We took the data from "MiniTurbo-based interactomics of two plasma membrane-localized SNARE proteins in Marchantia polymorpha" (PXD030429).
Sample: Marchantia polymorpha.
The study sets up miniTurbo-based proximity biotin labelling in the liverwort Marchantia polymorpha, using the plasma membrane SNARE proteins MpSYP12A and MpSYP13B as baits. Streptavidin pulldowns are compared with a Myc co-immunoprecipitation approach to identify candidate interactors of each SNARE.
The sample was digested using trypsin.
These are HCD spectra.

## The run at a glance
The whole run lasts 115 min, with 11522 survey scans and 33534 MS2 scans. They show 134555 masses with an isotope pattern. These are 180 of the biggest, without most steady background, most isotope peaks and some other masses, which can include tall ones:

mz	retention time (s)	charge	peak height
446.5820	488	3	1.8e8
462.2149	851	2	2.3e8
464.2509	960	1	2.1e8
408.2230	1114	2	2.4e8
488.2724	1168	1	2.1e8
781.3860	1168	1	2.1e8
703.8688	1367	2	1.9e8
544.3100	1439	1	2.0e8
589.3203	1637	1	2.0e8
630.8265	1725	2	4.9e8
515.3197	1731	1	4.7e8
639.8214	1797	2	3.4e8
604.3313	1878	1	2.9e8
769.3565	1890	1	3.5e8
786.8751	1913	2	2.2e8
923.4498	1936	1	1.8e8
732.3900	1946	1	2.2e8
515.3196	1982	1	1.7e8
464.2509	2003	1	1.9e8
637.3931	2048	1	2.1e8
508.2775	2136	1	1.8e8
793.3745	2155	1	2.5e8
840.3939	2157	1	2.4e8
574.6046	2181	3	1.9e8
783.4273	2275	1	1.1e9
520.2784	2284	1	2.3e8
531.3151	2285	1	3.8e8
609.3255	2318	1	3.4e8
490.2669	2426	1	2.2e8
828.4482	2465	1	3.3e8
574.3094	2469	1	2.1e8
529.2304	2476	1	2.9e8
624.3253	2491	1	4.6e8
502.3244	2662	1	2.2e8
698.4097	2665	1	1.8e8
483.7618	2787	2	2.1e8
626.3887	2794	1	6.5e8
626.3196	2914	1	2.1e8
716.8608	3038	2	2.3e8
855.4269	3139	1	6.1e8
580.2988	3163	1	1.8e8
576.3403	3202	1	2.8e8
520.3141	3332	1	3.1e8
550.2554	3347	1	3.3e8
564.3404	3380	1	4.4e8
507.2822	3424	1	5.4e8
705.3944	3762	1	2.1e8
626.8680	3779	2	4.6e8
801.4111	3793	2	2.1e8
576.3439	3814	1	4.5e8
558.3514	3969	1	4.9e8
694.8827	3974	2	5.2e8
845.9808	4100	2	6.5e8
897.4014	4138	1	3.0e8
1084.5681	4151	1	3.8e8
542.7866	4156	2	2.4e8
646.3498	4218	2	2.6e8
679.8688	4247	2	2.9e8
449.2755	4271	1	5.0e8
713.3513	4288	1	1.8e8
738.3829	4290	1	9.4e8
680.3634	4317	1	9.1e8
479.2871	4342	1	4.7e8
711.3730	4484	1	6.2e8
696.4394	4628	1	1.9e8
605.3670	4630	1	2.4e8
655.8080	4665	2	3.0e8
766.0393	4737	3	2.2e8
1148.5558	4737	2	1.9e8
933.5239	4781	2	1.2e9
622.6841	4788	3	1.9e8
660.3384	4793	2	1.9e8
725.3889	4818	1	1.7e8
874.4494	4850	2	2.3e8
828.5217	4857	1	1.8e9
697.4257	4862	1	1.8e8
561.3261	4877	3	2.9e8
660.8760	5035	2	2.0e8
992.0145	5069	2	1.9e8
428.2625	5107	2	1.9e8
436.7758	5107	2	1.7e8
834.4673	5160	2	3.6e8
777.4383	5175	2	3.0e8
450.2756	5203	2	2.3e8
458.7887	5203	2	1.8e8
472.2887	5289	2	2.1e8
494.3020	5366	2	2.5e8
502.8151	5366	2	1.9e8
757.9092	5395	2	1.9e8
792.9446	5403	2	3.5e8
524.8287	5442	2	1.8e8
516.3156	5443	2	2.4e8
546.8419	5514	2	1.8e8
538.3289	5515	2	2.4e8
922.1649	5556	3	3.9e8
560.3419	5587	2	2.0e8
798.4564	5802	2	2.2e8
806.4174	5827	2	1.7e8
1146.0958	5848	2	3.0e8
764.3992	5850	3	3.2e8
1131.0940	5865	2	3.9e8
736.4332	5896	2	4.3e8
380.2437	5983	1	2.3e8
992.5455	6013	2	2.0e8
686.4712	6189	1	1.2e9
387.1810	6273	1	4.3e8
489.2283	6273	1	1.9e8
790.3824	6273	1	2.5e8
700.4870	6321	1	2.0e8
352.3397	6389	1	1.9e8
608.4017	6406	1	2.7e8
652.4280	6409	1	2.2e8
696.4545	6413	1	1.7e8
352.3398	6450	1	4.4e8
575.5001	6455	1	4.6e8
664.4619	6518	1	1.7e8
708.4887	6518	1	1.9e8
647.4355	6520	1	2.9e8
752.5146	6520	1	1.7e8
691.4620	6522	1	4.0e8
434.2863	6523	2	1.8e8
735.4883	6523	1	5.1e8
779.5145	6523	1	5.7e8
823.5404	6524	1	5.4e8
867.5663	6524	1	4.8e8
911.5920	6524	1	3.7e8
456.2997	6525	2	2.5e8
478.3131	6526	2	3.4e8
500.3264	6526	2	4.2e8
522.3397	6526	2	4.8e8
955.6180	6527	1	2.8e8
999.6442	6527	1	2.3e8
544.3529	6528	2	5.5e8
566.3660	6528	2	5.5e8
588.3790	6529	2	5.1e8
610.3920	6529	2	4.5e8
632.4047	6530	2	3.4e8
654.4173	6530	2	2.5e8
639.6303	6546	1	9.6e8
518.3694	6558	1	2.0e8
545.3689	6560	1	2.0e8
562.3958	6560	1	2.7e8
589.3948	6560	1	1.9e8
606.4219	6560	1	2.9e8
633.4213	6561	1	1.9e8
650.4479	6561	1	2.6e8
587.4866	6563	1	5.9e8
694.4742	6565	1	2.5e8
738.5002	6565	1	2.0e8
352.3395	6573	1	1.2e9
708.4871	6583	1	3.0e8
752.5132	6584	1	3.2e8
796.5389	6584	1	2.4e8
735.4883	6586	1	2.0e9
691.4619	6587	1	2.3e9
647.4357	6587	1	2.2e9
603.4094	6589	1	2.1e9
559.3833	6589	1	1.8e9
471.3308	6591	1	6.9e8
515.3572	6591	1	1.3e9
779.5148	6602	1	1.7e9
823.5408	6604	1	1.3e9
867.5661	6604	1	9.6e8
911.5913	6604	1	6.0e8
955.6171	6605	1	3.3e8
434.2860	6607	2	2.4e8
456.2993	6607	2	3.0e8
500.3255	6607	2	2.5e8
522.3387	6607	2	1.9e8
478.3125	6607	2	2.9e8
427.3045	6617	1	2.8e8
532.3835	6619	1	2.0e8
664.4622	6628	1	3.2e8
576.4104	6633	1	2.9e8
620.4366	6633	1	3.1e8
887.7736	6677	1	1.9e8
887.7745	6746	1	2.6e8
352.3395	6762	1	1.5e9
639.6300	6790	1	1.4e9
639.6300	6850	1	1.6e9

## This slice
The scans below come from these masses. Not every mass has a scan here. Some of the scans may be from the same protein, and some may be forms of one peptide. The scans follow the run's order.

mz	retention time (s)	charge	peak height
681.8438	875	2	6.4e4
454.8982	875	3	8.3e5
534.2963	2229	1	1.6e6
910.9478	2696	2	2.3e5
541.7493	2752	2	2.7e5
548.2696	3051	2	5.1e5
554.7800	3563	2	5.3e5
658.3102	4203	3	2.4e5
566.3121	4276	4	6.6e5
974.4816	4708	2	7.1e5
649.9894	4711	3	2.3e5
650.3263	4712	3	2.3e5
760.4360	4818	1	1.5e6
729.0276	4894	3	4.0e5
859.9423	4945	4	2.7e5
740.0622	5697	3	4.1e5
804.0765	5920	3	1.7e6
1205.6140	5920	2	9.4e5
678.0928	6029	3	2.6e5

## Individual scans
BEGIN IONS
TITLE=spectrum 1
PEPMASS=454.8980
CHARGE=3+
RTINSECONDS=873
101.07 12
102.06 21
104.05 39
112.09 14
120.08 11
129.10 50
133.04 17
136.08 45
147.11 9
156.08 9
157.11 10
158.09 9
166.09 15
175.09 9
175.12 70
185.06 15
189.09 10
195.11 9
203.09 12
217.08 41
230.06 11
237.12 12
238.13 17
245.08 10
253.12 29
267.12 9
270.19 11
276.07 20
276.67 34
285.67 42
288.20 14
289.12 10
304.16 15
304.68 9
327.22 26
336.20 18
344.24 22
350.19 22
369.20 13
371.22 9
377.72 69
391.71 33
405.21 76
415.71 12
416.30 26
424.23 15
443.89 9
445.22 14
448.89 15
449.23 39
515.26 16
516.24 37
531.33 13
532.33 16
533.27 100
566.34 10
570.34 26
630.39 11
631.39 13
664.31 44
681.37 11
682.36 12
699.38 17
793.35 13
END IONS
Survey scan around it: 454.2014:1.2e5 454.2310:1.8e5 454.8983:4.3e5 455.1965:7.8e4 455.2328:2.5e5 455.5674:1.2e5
Peptide: RLGKDEMQTER - 99%
Protein: DNA-directed RNA polymerase subunit (Mp_6g07700, A0AAF6BPM0)
Fragment ions: y(4) (533.27) | y(3) (405.21) | y(1) (175.12) | y(5) (664.31) | b(5)^2+ (285.67) | internal-DE-28 (217.08) | imm(M) (104.05) | precursor-17^3+ (449.23) | y(4)-17 (516.24) | b(5)-18^2+ (276.67) | b(3) (327.22) | b(5) (570.34) | b(6)^2+ (350.19) | imm(E) (102.06) | b(6) (699.38) | y(4)-18 (515.26) | y(2) (304.16) | precursor-18^3+ (448.89) | imm(R-17) (112.09) | y(6) (793.35) | imm(Q) (101.07) | b(6)-17 (682.36) | b(7)^2+ (415.71) | b(2) (270.19) | b(6)-18 (681.37) | internal-DE (245.08) | y(1)-18 (157.11) | y(1)-17 (158.09)

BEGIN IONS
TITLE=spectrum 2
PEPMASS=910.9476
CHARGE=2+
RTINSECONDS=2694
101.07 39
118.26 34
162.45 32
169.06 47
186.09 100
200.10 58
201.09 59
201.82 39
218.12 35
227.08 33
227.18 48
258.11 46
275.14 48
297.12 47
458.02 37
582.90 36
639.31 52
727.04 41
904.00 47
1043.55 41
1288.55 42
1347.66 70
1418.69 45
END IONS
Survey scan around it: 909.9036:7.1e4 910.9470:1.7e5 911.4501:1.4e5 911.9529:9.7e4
Peptide: LLANAEAHAQQEAAQGQA - 90%
Protein: Uncharacterized protein (AXG93_1487s1040, A0A176WN33)
Fragment ions: b(13) (1347.66) | y(2)-17 (201.09) | y(2)-18 (200.10) | y(3) (275.14) | b(2) (227.18) | y(3)-17 (258.11) | b(14) (1418.69) | imm(Q) (101.07) | y(2) (218.12)

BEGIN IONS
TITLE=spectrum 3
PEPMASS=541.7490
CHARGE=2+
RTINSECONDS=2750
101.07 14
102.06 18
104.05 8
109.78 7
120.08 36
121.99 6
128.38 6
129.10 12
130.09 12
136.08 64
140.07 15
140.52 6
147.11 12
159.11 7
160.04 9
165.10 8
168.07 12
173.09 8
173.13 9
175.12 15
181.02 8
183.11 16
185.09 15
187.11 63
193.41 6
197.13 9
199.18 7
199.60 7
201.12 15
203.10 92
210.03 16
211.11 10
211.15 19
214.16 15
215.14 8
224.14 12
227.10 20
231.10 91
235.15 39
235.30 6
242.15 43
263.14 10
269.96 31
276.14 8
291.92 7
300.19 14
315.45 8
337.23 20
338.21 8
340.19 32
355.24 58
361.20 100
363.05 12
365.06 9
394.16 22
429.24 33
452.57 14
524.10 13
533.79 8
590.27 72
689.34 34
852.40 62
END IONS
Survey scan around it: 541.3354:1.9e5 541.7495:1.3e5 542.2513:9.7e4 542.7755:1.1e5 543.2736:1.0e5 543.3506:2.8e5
Peptide: TEYVGGDWR - 99%
Protein: Alpha-MPP (AXG93_2931s1140, A0A176VX73)
Fragment ions: y(2) (361.20) | a(2) (203.10) | b(2) (231.10) | y(5) (590.27) | imm(Y) (136.08) | y(7) (852.40) | internal-YV-28 (235.15) | y(6) (689.34) | b(3) (394.16) | imm(E) (102.06) | y(1) (175.12) | internal-YV (263.14)

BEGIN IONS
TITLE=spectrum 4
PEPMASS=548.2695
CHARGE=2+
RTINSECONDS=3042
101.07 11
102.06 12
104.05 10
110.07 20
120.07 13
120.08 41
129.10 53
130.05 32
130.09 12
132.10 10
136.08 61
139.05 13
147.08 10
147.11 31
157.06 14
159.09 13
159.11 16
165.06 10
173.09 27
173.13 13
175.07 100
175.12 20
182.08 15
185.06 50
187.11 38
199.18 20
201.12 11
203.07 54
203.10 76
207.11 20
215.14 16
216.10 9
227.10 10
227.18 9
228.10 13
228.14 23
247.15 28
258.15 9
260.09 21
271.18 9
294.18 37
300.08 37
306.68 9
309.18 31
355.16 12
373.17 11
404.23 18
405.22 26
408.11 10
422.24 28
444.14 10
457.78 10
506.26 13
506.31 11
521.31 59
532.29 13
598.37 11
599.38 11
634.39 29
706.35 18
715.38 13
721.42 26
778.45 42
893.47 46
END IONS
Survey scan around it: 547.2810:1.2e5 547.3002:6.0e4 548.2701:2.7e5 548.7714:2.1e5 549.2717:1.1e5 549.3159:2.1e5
Peptide: DSDGSIVQFK - 99%
Protein: DNA-directed RNA polymerase subunit (Mp_6g07700, A0AAF6BPM0)
Fragment ions: a(2) (175.07) | y(4) (521.31) | b(2) (203.07) | y(1)-18 (129.10) | b(2)-18 (185.06) | y(8) (893.47) | y(7) (778.45) | imm(F) (120.08) | y(2) (294.18) | b(3)-18 (300.08) | y(1) (147.11) | y(5) (634.39) | y(3) (422.24) | y(3)-17 (405.22) | y(6) (721.42) | internal-VQ (228.14) | internal-SDG (260.09) | y(3)-18 (404.23) | internal-SI-28 (173.13) | y(1)-17 (130.09) | internal-SI (201.12) | internal-DGSI (373.17) | imm(Q) (101.07) | b(5)-18 (444.14) | internal-GSI (258.15)

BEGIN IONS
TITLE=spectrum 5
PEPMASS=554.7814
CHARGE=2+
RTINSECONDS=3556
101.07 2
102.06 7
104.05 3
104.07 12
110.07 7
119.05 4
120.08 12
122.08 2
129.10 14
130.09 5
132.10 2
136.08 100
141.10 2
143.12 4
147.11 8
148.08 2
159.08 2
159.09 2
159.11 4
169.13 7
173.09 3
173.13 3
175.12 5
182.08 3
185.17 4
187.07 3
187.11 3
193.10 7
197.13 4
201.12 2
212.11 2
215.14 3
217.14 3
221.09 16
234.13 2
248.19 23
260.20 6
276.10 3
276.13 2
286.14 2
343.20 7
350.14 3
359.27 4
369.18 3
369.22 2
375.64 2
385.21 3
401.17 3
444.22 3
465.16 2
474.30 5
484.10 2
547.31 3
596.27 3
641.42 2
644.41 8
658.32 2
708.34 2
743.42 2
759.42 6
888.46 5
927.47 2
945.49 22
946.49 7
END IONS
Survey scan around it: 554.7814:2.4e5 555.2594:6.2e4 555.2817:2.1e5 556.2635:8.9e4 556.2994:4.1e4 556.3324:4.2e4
Peptide: YGEDGIDVLK - 99%
Protein: DNA-directed RNA polymerase subunit (Mp_6g07700, A0AAF6BPM0)
Fragment ions: imm(Y) (136.08) | y(9) (945.49) | b(2) (221.09) | y(1)-18 (129.10) | y(1) (147.11) | y(6) (644.41) | a(2) (193.10) | imm(E) (102.06) | y(7) (759.42) | y(2) (260.20) | y(8) (888.46) | y(1)-17 (130.09) | y(4) (474.30) | y(3) (359.27) | b(3) (350.14) | internal-DGID (401.17) | internal-GE (187.07) | internal-GIDV (385.21) | internal-DGI (286.14) | y(9)-18 (927.47) | internal-GE-28 (159.08) | b(4) (465.16)

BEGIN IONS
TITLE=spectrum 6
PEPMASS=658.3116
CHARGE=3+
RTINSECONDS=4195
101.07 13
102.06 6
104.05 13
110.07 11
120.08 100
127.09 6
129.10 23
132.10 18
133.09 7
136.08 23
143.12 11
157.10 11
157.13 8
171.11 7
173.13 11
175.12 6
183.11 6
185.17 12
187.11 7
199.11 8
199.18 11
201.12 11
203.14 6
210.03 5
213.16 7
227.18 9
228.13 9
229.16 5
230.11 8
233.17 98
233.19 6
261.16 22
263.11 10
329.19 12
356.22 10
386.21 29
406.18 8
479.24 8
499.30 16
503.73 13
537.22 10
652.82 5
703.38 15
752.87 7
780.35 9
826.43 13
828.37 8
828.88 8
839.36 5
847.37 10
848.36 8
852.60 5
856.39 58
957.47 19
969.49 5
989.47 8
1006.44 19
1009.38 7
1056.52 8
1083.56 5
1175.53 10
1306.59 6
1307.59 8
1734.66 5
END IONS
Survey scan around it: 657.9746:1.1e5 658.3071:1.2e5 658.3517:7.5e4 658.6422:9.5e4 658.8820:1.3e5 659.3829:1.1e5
Peptide: FIGPGGHMGENGDGFLGPGR isolated at M+1 - 90%
Protein: Uncharacterized protein (AXG93_1487s1040, A0A176WN33)
Fragment ions: imm(F) (120.08) | a(2) (233.17) | y(18)^2+ (856.39) | y(4) (386.21) | b(2) (261.16) | y(5) (499.30) | y(7) (703.38) | imm(M) (104.05) | y(3) (329.19) | imm(H) (110.07) | internal-IG-28 (143.12) | y(18)-18^2+ (847.37) | internal-PGGHMG (537.22) | y(12) (1175.53) | y(13) isotope (1307.59) | y(10) (989.47) | internal-IG (171.11) | y(13) (1306.59) | y(1) (175.12) | imm(E) (102.06)

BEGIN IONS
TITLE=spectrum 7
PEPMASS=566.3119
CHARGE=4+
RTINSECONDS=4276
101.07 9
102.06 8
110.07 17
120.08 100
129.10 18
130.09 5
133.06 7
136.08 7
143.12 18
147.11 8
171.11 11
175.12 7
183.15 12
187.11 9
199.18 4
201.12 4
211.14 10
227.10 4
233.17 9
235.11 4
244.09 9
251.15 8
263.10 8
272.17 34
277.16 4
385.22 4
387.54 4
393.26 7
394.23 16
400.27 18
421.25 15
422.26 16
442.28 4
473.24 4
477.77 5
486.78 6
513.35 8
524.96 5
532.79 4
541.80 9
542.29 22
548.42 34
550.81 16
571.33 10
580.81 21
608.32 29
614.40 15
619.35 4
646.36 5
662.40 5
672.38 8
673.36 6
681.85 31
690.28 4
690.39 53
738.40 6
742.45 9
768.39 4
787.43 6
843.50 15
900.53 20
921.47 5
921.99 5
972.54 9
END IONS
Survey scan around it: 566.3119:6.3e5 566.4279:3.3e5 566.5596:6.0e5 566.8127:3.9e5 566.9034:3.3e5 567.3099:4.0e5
Peptide: AVLHPTAPLFDQETQTLKPR - 99%
Protein: Mitochondrial Rho GTPase (AXG93_4530s1130, A0A176VVL6)
Fragment ions: imm(F) (120.08) | b(7) (690.39) | y(2) (272.17) | y(11)^2+ (681.85) | y(10)^2+ (608.32) | y(9)-17^2+ (542.29) | b(9) (900.53) | y(3) (400.27) | a(2) (143.12) | imm(H) (110.07) | y(7)^2+ (422.26) | b(8)^2+ (394.23) | y(9)^2+ (550.81) | y(5) (614.40) | b(4) (421.25) | y(7) (843.50) | internal-PL-28 (183.15) | b(2) (171.11) | internal-PL (211.14) | internal-DQ (244.09) | y(9)-18^2+ (541.80) | imm(Q) (101.07) | y(6) (742.45) | y(8) (972.54) | internal-LH (251.15) | b(7)-18 (672.38) | internal-FD (263.10) | imm(E) (102.06) | y(4) (513.35) | y(1) (175.12) | a(4) (393.26) | y(12)^2+ (738.40) | y(8)^2+ (486.78) | a(7) (662.40) | y(8)-18^2+ (477.77) | y(13)^3+ (524.96) | internal-FD-28 (235.11) | b(8)-18^2+ (385.22) | internal-PLFD (473.24) | b(6) (619.35)

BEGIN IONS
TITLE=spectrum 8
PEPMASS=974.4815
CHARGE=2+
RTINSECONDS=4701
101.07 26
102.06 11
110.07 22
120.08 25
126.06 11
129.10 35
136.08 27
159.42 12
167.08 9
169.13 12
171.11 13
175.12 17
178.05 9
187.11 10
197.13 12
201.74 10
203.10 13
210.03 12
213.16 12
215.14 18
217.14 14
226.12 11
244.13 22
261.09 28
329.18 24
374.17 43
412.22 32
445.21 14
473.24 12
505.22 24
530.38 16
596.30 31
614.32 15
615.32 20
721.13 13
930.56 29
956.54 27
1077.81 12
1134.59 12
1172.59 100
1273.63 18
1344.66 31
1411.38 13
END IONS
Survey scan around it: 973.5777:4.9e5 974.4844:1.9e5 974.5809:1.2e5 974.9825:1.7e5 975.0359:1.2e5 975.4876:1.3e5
Peptide: EMIMVATPGSVTEAELNR - 90%
Protein: Alpha-MPP (AXG93_2931s1140, A0A176VX73)
Fragment ions: y(11) (1172.59) | b(3) (374.17) | y(13) (1344.66) | b(2) (261.09) | b(4) (505.22) | internal-GSV (244.13) | y(12) (1273.63) | y(1) (175.12) | internal-GSV-18 (226.12) | a(1) (102.06)

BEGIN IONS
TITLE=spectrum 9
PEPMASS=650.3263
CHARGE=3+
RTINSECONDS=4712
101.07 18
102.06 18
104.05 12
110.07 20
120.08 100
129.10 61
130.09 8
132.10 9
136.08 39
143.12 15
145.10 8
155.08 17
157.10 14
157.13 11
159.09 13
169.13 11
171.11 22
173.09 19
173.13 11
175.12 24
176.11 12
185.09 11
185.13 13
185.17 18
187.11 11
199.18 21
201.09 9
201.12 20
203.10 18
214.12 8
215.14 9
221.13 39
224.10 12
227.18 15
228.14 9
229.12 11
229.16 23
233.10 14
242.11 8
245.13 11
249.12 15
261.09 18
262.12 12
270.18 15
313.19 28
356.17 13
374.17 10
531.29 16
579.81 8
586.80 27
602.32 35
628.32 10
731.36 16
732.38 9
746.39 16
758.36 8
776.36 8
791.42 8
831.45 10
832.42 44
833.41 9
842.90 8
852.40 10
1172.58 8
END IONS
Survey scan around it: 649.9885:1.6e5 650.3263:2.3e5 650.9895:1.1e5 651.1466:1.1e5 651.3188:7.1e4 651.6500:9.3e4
Peptide: EMIMVATPGSVTEAELNR isolated at M+1 - 90%
Protein: Alpha-MPP (AXG93_2931s1140, A0A176VX73)
Fragment ions: y(7) (832.42) | y(5) (602.32) | y(11)^2+ (586.80) | y(1) (175.12) | a(1) (102.06) | b(2) (261.09) | y(4) (531.29) | y(6) (731.36) | a(2) (233.10) | b(3)-18 (356.17) | internal-PGS-18 (224.10) | imm(M) (104.05) | b(3) (374.17) | y(12)-18^2+ (628.32) | b(7) (776.36) | internal-PGS (242.11) | y(11) (1172.58) | b(7)-18 (758.36)

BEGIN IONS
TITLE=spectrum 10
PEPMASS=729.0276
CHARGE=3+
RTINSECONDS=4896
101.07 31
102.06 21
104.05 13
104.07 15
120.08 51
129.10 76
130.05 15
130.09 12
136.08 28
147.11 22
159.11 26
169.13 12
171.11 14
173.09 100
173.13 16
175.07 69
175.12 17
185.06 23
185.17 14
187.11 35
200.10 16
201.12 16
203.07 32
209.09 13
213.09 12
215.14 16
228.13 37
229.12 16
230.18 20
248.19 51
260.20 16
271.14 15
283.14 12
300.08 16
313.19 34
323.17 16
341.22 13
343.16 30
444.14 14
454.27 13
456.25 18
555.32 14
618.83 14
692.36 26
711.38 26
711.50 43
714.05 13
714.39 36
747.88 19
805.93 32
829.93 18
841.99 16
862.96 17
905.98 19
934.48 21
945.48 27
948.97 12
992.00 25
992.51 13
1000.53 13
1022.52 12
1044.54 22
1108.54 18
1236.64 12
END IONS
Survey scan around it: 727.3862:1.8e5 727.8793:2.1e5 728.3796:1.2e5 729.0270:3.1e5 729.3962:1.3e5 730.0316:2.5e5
Relative to scan 5, the neutral mass is about 1076.51 Da heavier. Recurring here: scan 5's y(1), y(2) and y(9).
Peptide: DSDGSIVQFKYGEDGIDVLK - 99%
Protein: DNA-directed RNA polymerase subunit (Mp_6g07700, A0AAF6BPM0)
Fragment ions: y(1)-18 (129.10) | a(2) (175.07) | imm(F) (120.08) | b(2) (203.07) | y(14)^2+ (805.93) | imm(Q) (101.07) | imm(Y) (136.08) | y(9) (945.48) | y(12)^2+ (692.36) | y(18)^2+ (992.00) | b(2)-18 (185.06) | y(1) (147.11) | imm(E) (102.06) | y(17)^2+ (934.48) | y(16)^2+ (905.98) | y(13)-17^2+ (747.88) | y(10) (1108.54) | b(3)-18 (300.08) | y(2) (260.20) | b(5)-18 (444.14) | y(11)^2+ (618.83) | internal-IVQ (341.22) | y(11) (1236.64) | y(1)-17 (130.09)

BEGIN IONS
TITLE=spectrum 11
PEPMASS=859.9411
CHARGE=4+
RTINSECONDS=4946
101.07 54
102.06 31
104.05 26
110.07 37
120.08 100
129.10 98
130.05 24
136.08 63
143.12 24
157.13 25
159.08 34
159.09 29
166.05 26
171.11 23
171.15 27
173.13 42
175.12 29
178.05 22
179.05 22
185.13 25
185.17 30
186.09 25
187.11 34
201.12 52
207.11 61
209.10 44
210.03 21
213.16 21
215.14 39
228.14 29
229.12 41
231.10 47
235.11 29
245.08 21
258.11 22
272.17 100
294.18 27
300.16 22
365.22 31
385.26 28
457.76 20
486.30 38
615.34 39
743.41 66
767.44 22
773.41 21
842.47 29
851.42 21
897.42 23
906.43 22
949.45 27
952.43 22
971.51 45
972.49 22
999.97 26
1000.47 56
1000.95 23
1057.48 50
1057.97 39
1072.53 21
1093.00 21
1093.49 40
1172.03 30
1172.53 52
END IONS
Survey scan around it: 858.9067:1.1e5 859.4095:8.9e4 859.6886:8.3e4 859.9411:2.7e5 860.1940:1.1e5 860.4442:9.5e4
Peptide: LKEIEEESLSTQEQEEPPVAVVEVQETLPR isolated at M+1 - 85%
Protein: Uncharacterized protein (AXG93_1487s1040, A0A176WN33)
Fragment ions: y(2) (272.17) | y(6) (743.41) | b(17)^2+ (1000.47) | imm(Q) (101.07) | y(8) (971.51) | y(5) (615.34) | y(4) (486.30) | imm(E) (102.06) | y(1) (175.12) | y(7) (842.47) | y(3) (385.26) | y(14)^2+ (767.44)

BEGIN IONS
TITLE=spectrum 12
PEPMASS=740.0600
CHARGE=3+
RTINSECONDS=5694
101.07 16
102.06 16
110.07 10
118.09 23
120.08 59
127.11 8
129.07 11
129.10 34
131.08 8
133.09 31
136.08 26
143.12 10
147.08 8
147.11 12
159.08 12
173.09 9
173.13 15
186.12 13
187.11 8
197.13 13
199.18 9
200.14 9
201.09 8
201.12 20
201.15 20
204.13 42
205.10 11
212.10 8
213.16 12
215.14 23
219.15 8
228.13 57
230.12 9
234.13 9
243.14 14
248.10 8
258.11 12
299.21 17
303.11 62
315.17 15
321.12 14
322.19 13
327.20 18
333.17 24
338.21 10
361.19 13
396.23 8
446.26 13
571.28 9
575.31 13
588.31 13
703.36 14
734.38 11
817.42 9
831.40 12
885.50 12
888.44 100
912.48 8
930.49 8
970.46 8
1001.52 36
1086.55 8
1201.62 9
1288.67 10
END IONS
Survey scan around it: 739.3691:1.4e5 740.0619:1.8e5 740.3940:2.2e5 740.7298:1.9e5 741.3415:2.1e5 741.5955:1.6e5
Peptide: GGLVNFTQISSLLGQQELEGK - 99%
Protein: DNA-directed RNA polymerase subunit (Mp_6g07700, A0AAF6BPM0)
Fragment ions: y(8) (888.44) | imm(F) (120.08) | b(3) (228.13) | y(2) (204.13) | y(9) (1001.52) | y(1)-18 (129.10) | y(3) (333.17) | internal-EL-28 (215.14) | internal-IS (201.12) | b(4) (327.20) | a(4) (299.21) | imm(Q) (101.07) | imm(E) (102.06) | y(3)-18 (315.17) | internal-IS-28 (173.13) | internal-EL (243.14) | y(6) (703.36) | y(5) (575.31) | y(2)-18 (186.12) | y(4) (446.26) | internal-VNF (361.19) | b(6) (588.31) | internal-QE (258.11) | internal-LV (213.16) | y(1) (147.11) | precursor-17^3+ (734.38) | y(12) (1288.67) | internal-TQ (230.12) | b(8) (817.42) | a(3) (200.14) | b(6)-17 (571.28) | y(11) (1201.62) | y(2)-17 (187.11) | b(11)-18 (1086.55) | b(9) (930.49) | internal-TQ-18 (212.10)

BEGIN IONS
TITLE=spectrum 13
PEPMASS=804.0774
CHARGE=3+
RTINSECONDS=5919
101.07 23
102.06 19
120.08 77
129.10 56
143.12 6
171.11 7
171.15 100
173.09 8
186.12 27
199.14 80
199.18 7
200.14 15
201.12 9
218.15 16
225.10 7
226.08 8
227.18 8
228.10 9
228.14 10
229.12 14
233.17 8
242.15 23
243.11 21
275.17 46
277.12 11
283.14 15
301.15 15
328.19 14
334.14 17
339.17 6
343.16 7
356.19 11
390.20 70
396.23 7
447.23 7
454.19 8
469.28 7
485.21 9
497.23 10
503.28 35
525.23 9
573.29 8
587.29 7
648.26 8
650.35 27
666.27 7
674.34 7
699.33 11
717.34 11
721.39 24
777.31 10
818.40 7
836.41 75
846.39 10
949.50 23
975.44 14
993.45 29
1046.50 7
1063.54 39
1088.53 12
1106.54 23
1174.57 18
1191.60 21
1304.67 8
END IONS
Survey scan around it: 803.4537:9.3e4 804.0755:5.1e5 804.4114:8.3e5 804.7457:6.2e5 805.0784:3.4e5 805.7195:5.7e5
Peptide: VVESGTGSFELLQNIDAFIDGKA - 99%
Protein: DNA-directed RNA polymerase subunit (Mp_6g07700, A0AAF6BPM0)
Fragment ions: a(2) (171.15) | b(2) (199.14) | imm(F) (120.08) | y(8) (836.41) | y(4) (390.20) | y(3) (275.17) | y(10) (1063.54) | y(5) (503.28) | b(10) (993.45) | internal-GK (186.12) | y(6) (650.35) | y(7) (721.39) | imm(Q) (101.07) | b(11) (1106.54) | y(9) (949.50) | internal-LQ (242.15) | internal-QN (243.11) | y(11) (1191.60) | imm(E) (102.06) | y(11)-17 (1174.57) | internal-DAF (334.14) | y(2) (218.15) | y(2)-18 (200.14) | internal-DGK (301.15) | internal-VE (229.12) | b(10)-18 (975.44) | b(3) (328.19) | b(11)-18 (1088.53) | internal-FE (277.12) | internal-LQN (356.19) | b(8) (717.34) | b(8)-18 (699.33) | internal-NI (228.14) | y(2)-17 (201.12) | b(6) (573.29) | internal-LL (227.18) | internal-IDAF (447.23) | y(11)-18^2+ (587.29) | internal-LLQN (469.28) | internal-NID (343.16) | y(8)-18 (818.40) | internal-LL-28 (199.18)

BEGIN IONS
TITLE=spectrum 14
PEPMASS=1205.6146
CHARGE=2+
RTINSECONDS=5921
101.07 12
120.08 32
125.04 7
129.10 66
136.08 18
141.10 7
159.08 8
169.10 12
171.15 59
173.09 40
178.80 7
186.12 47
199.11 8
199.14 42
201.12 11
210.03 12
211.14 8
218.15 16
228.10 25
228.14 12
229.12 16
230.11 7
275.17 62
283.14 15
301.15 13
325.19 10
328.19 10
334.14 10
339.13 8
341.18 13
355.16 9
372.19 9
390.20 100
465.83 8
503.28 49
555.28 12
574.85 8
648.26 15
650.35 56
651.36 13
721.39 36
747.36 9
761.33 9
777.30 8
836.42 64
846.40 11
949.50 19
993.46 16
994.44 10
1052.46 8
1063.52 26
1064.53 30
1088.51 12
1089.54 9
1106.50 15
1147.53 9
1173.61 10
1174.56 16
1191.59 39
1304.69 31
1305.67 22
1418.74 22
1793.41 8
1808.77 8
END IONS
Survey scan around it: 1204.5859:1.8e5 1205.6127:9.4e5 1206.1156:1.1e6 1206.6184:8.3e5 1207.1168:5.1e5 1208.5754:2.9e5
The same neutral mass as scan 13, at another charge and at about the same time. The peaks in common include scan 13's y(3), y(4), y(5), y(6), y(7), y(8), y(9) and y(11).
Peptide: VVESGTGSFELLQNIDAFIDGKA - 99%
Protein: DNA-directed RNA polymerase subunit (Mp_6g07700, A0AAF6BPM0)
Fragment ions: y(4) (390.20) | y(8) (836.42) | y(3) (275.17) | a(2) (171.15) | y(6) (650.35) | y(5) (503.28) | internal-GK (186.12) | b(2) (199.14) | y(11) (1191.59) | y(7) (721.39) | imm(F) (120.08) | y(12) (1304.69) | y(9) (949.50) | y(2) (218.15) | internal-VE (229.12) | b(10) (993.46) | internal-DGK (301.15) | imm(Q) (101.07) | b(6)-18 (555.28) | internal-NI (228.14) | b(11)-18 (1088.51) | y(2)-17 (201.12) | b(9)-18 (846.40) | b(3) (328.19) | y(11)-18 (1173.61) | internal-DAF (334.14) | y(4)-18 (372.19) | internal-GT (159.08)

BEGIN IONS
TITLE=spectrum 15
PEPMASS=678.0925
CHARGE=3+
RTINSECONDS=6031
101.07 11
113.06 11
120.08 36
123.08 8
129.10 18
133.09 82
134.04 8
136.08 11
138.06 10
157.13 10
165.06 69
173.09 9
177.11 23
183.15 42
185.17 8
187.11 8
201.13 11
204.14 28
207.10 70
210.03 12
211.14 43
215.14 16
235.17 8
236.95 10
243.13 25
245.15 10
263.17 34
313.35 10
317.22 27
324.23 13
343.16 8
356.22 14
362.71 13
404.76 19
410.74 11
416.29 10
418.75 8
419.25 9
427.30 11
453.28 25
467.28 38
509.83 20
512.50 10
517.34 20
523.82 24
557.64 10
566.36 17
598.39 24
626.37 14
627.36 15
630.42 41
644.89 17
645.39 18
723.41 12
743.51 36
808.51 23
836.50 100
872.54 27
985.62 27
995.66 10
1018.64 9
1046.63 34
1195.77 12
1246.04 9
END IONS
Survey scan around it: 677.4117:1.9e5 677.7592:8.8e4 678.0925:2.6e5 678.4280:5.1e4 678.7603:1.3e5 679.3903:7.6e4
Peptide: LQDRLPLPLLELITVIGK isolated at M+1 - 99%
Protein: Ubiquitin-activating enzyme E1 C-terminal domain-containing protein (AXG93_2036s1040, A0A176VYH8)
Fragment ions: b(7) (836.50) | y(6) (630.42) | b(8)^2+ (467.28) | y(7) (743.51) | b(9) (1046.63) | y(2) (204.14) | y(9) (985.62) | y(3) (317.22) | y(8) (872.54) | b(9)^2+ (523.82) | y(11)^2+ (598.39) | b(14)^2+ (808.51) | y(5) (517.34) | y(1)-18 (129.10) | b(11)^2+ isotope (645.39) | internal-PLLEL (566.36) | b(11)^2+ (644.89) | b(5) (626.37) | internal-LPL (324.23) | b(6) (723.41) | y(11) (1195.77) | internal-LITV (427.30) | imm(Q) (101.07) | y(4) (416.29) | a(9) (1018.64) | b(7)^2+ isotope (419.25) | b(7)^2+ (418.75) | y(2)-17 (187.11)

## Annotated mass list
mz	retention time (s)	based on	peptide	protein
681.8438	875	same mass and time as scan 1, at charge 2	RLGKDEMQTER	DNA-directed RNA polymerase subunit (A0AAF6BPM0)
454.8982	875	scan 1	RLGKDEMQTER	DNA-directed RNA polymerase subunit (A0AAF6BPM0)
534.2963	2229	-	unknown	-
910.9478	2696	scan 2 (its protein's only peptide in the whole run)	LLANAEAHAQQEAAQGQA	Uncharacterized protein (A0A176WN33) (rests on one peptide)
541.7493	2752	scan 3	TEYVGGDWR	Alpha-MPP (A0A176VX73)
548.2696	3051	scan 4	DSDGSIVQFK	DNA-directed RNA polymerase subunit (A0AAF6BPM0)
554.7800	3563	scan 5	YGEDGIDVLK	DNA-directed RNA polymerase subunit (A0AAF6BPM0)
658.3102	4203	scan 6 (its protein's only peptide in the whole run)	FIGPGGHMGENGDGFLGPGR isolated at M+1	Uncharacterized protein (A0A176WN33) (rests on one peptide)
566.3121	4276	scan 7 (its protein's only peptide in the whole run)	AVLHPTAPLFDQETQTLKPR	Mitochondrial Rho GTPase (A0A176VVL6) (rests on one peptide)
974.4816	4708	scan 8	EMIMVATPGSVTEAELNR	Alpha-MPP (A0A176VX73)
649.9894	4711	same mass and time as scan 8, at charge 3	EMIMVATPGSVTEAELNR	Alpha-MPP (A0A176VX73)
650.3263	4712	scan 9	EMIMVATPGSVTEAELNR isolated at M+1	Alpha-MPP (A0A176VX73)
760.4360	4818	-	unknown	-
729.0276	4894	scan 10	DSDGSIVQFKYGEDGIDVLK	DNA-directed RNA polymerase subunit (A0AAF6BPM0)
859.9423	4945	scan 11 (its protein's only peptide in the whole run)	LKEIEEESLSTQEQEEPPVAVVEVQETLPR isolated at M+1	Uncharacterized protein (A0A176WN33) (rests on one peptide)
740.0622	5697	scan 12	GGLVNFTQISSLLGQQELEGK	DNA-directed RNA polymerase subunit (A0AAF6BPM0)
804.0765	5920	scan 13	VVESGTGSFELLQNIDAFIDGKA	DNA-directed RNA polymerase subunit (A0AAF6BPM0)
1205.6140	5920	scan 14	VVESGTGSFELLQNIDAFIDGKA	DNA-directed RNA polymerase subunit (A0AAF6BPM0)
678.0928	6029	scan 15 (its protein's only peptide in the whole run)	LQDRLPLPLLELITVIGK isolated at M+1	Ubiquitin-activating enzyme E1 C-terminal domain-containing protein (A0A176VYH8) (rests on one peptide)

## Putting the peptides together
- Scans 1, 4, 5, 10, 12, 13 and 14: 6 peptides of DNA-directed RNA polymerase subunit (Mp_6g07700, A0AAF6BPM0). These scans cover residues 946-966, 1051-1070, 1090-1100 and 1665-1687 of its 1687 residues.
- Scans 2, 6 and 11: 3 peptides of Uncharacterized protein (AXG93_1487s1040, A0A176WN33). These scans cover residues 1001-1020, 1927-1956 and 1967-1984 of its 2020 residues.
- Scans 3, 8 and 9: 2 peptides of Alpha-MPP (AXG93_2931s1140, A0A176VX73). These scans cover residues 298-306 and 409-426 of its 527 residues.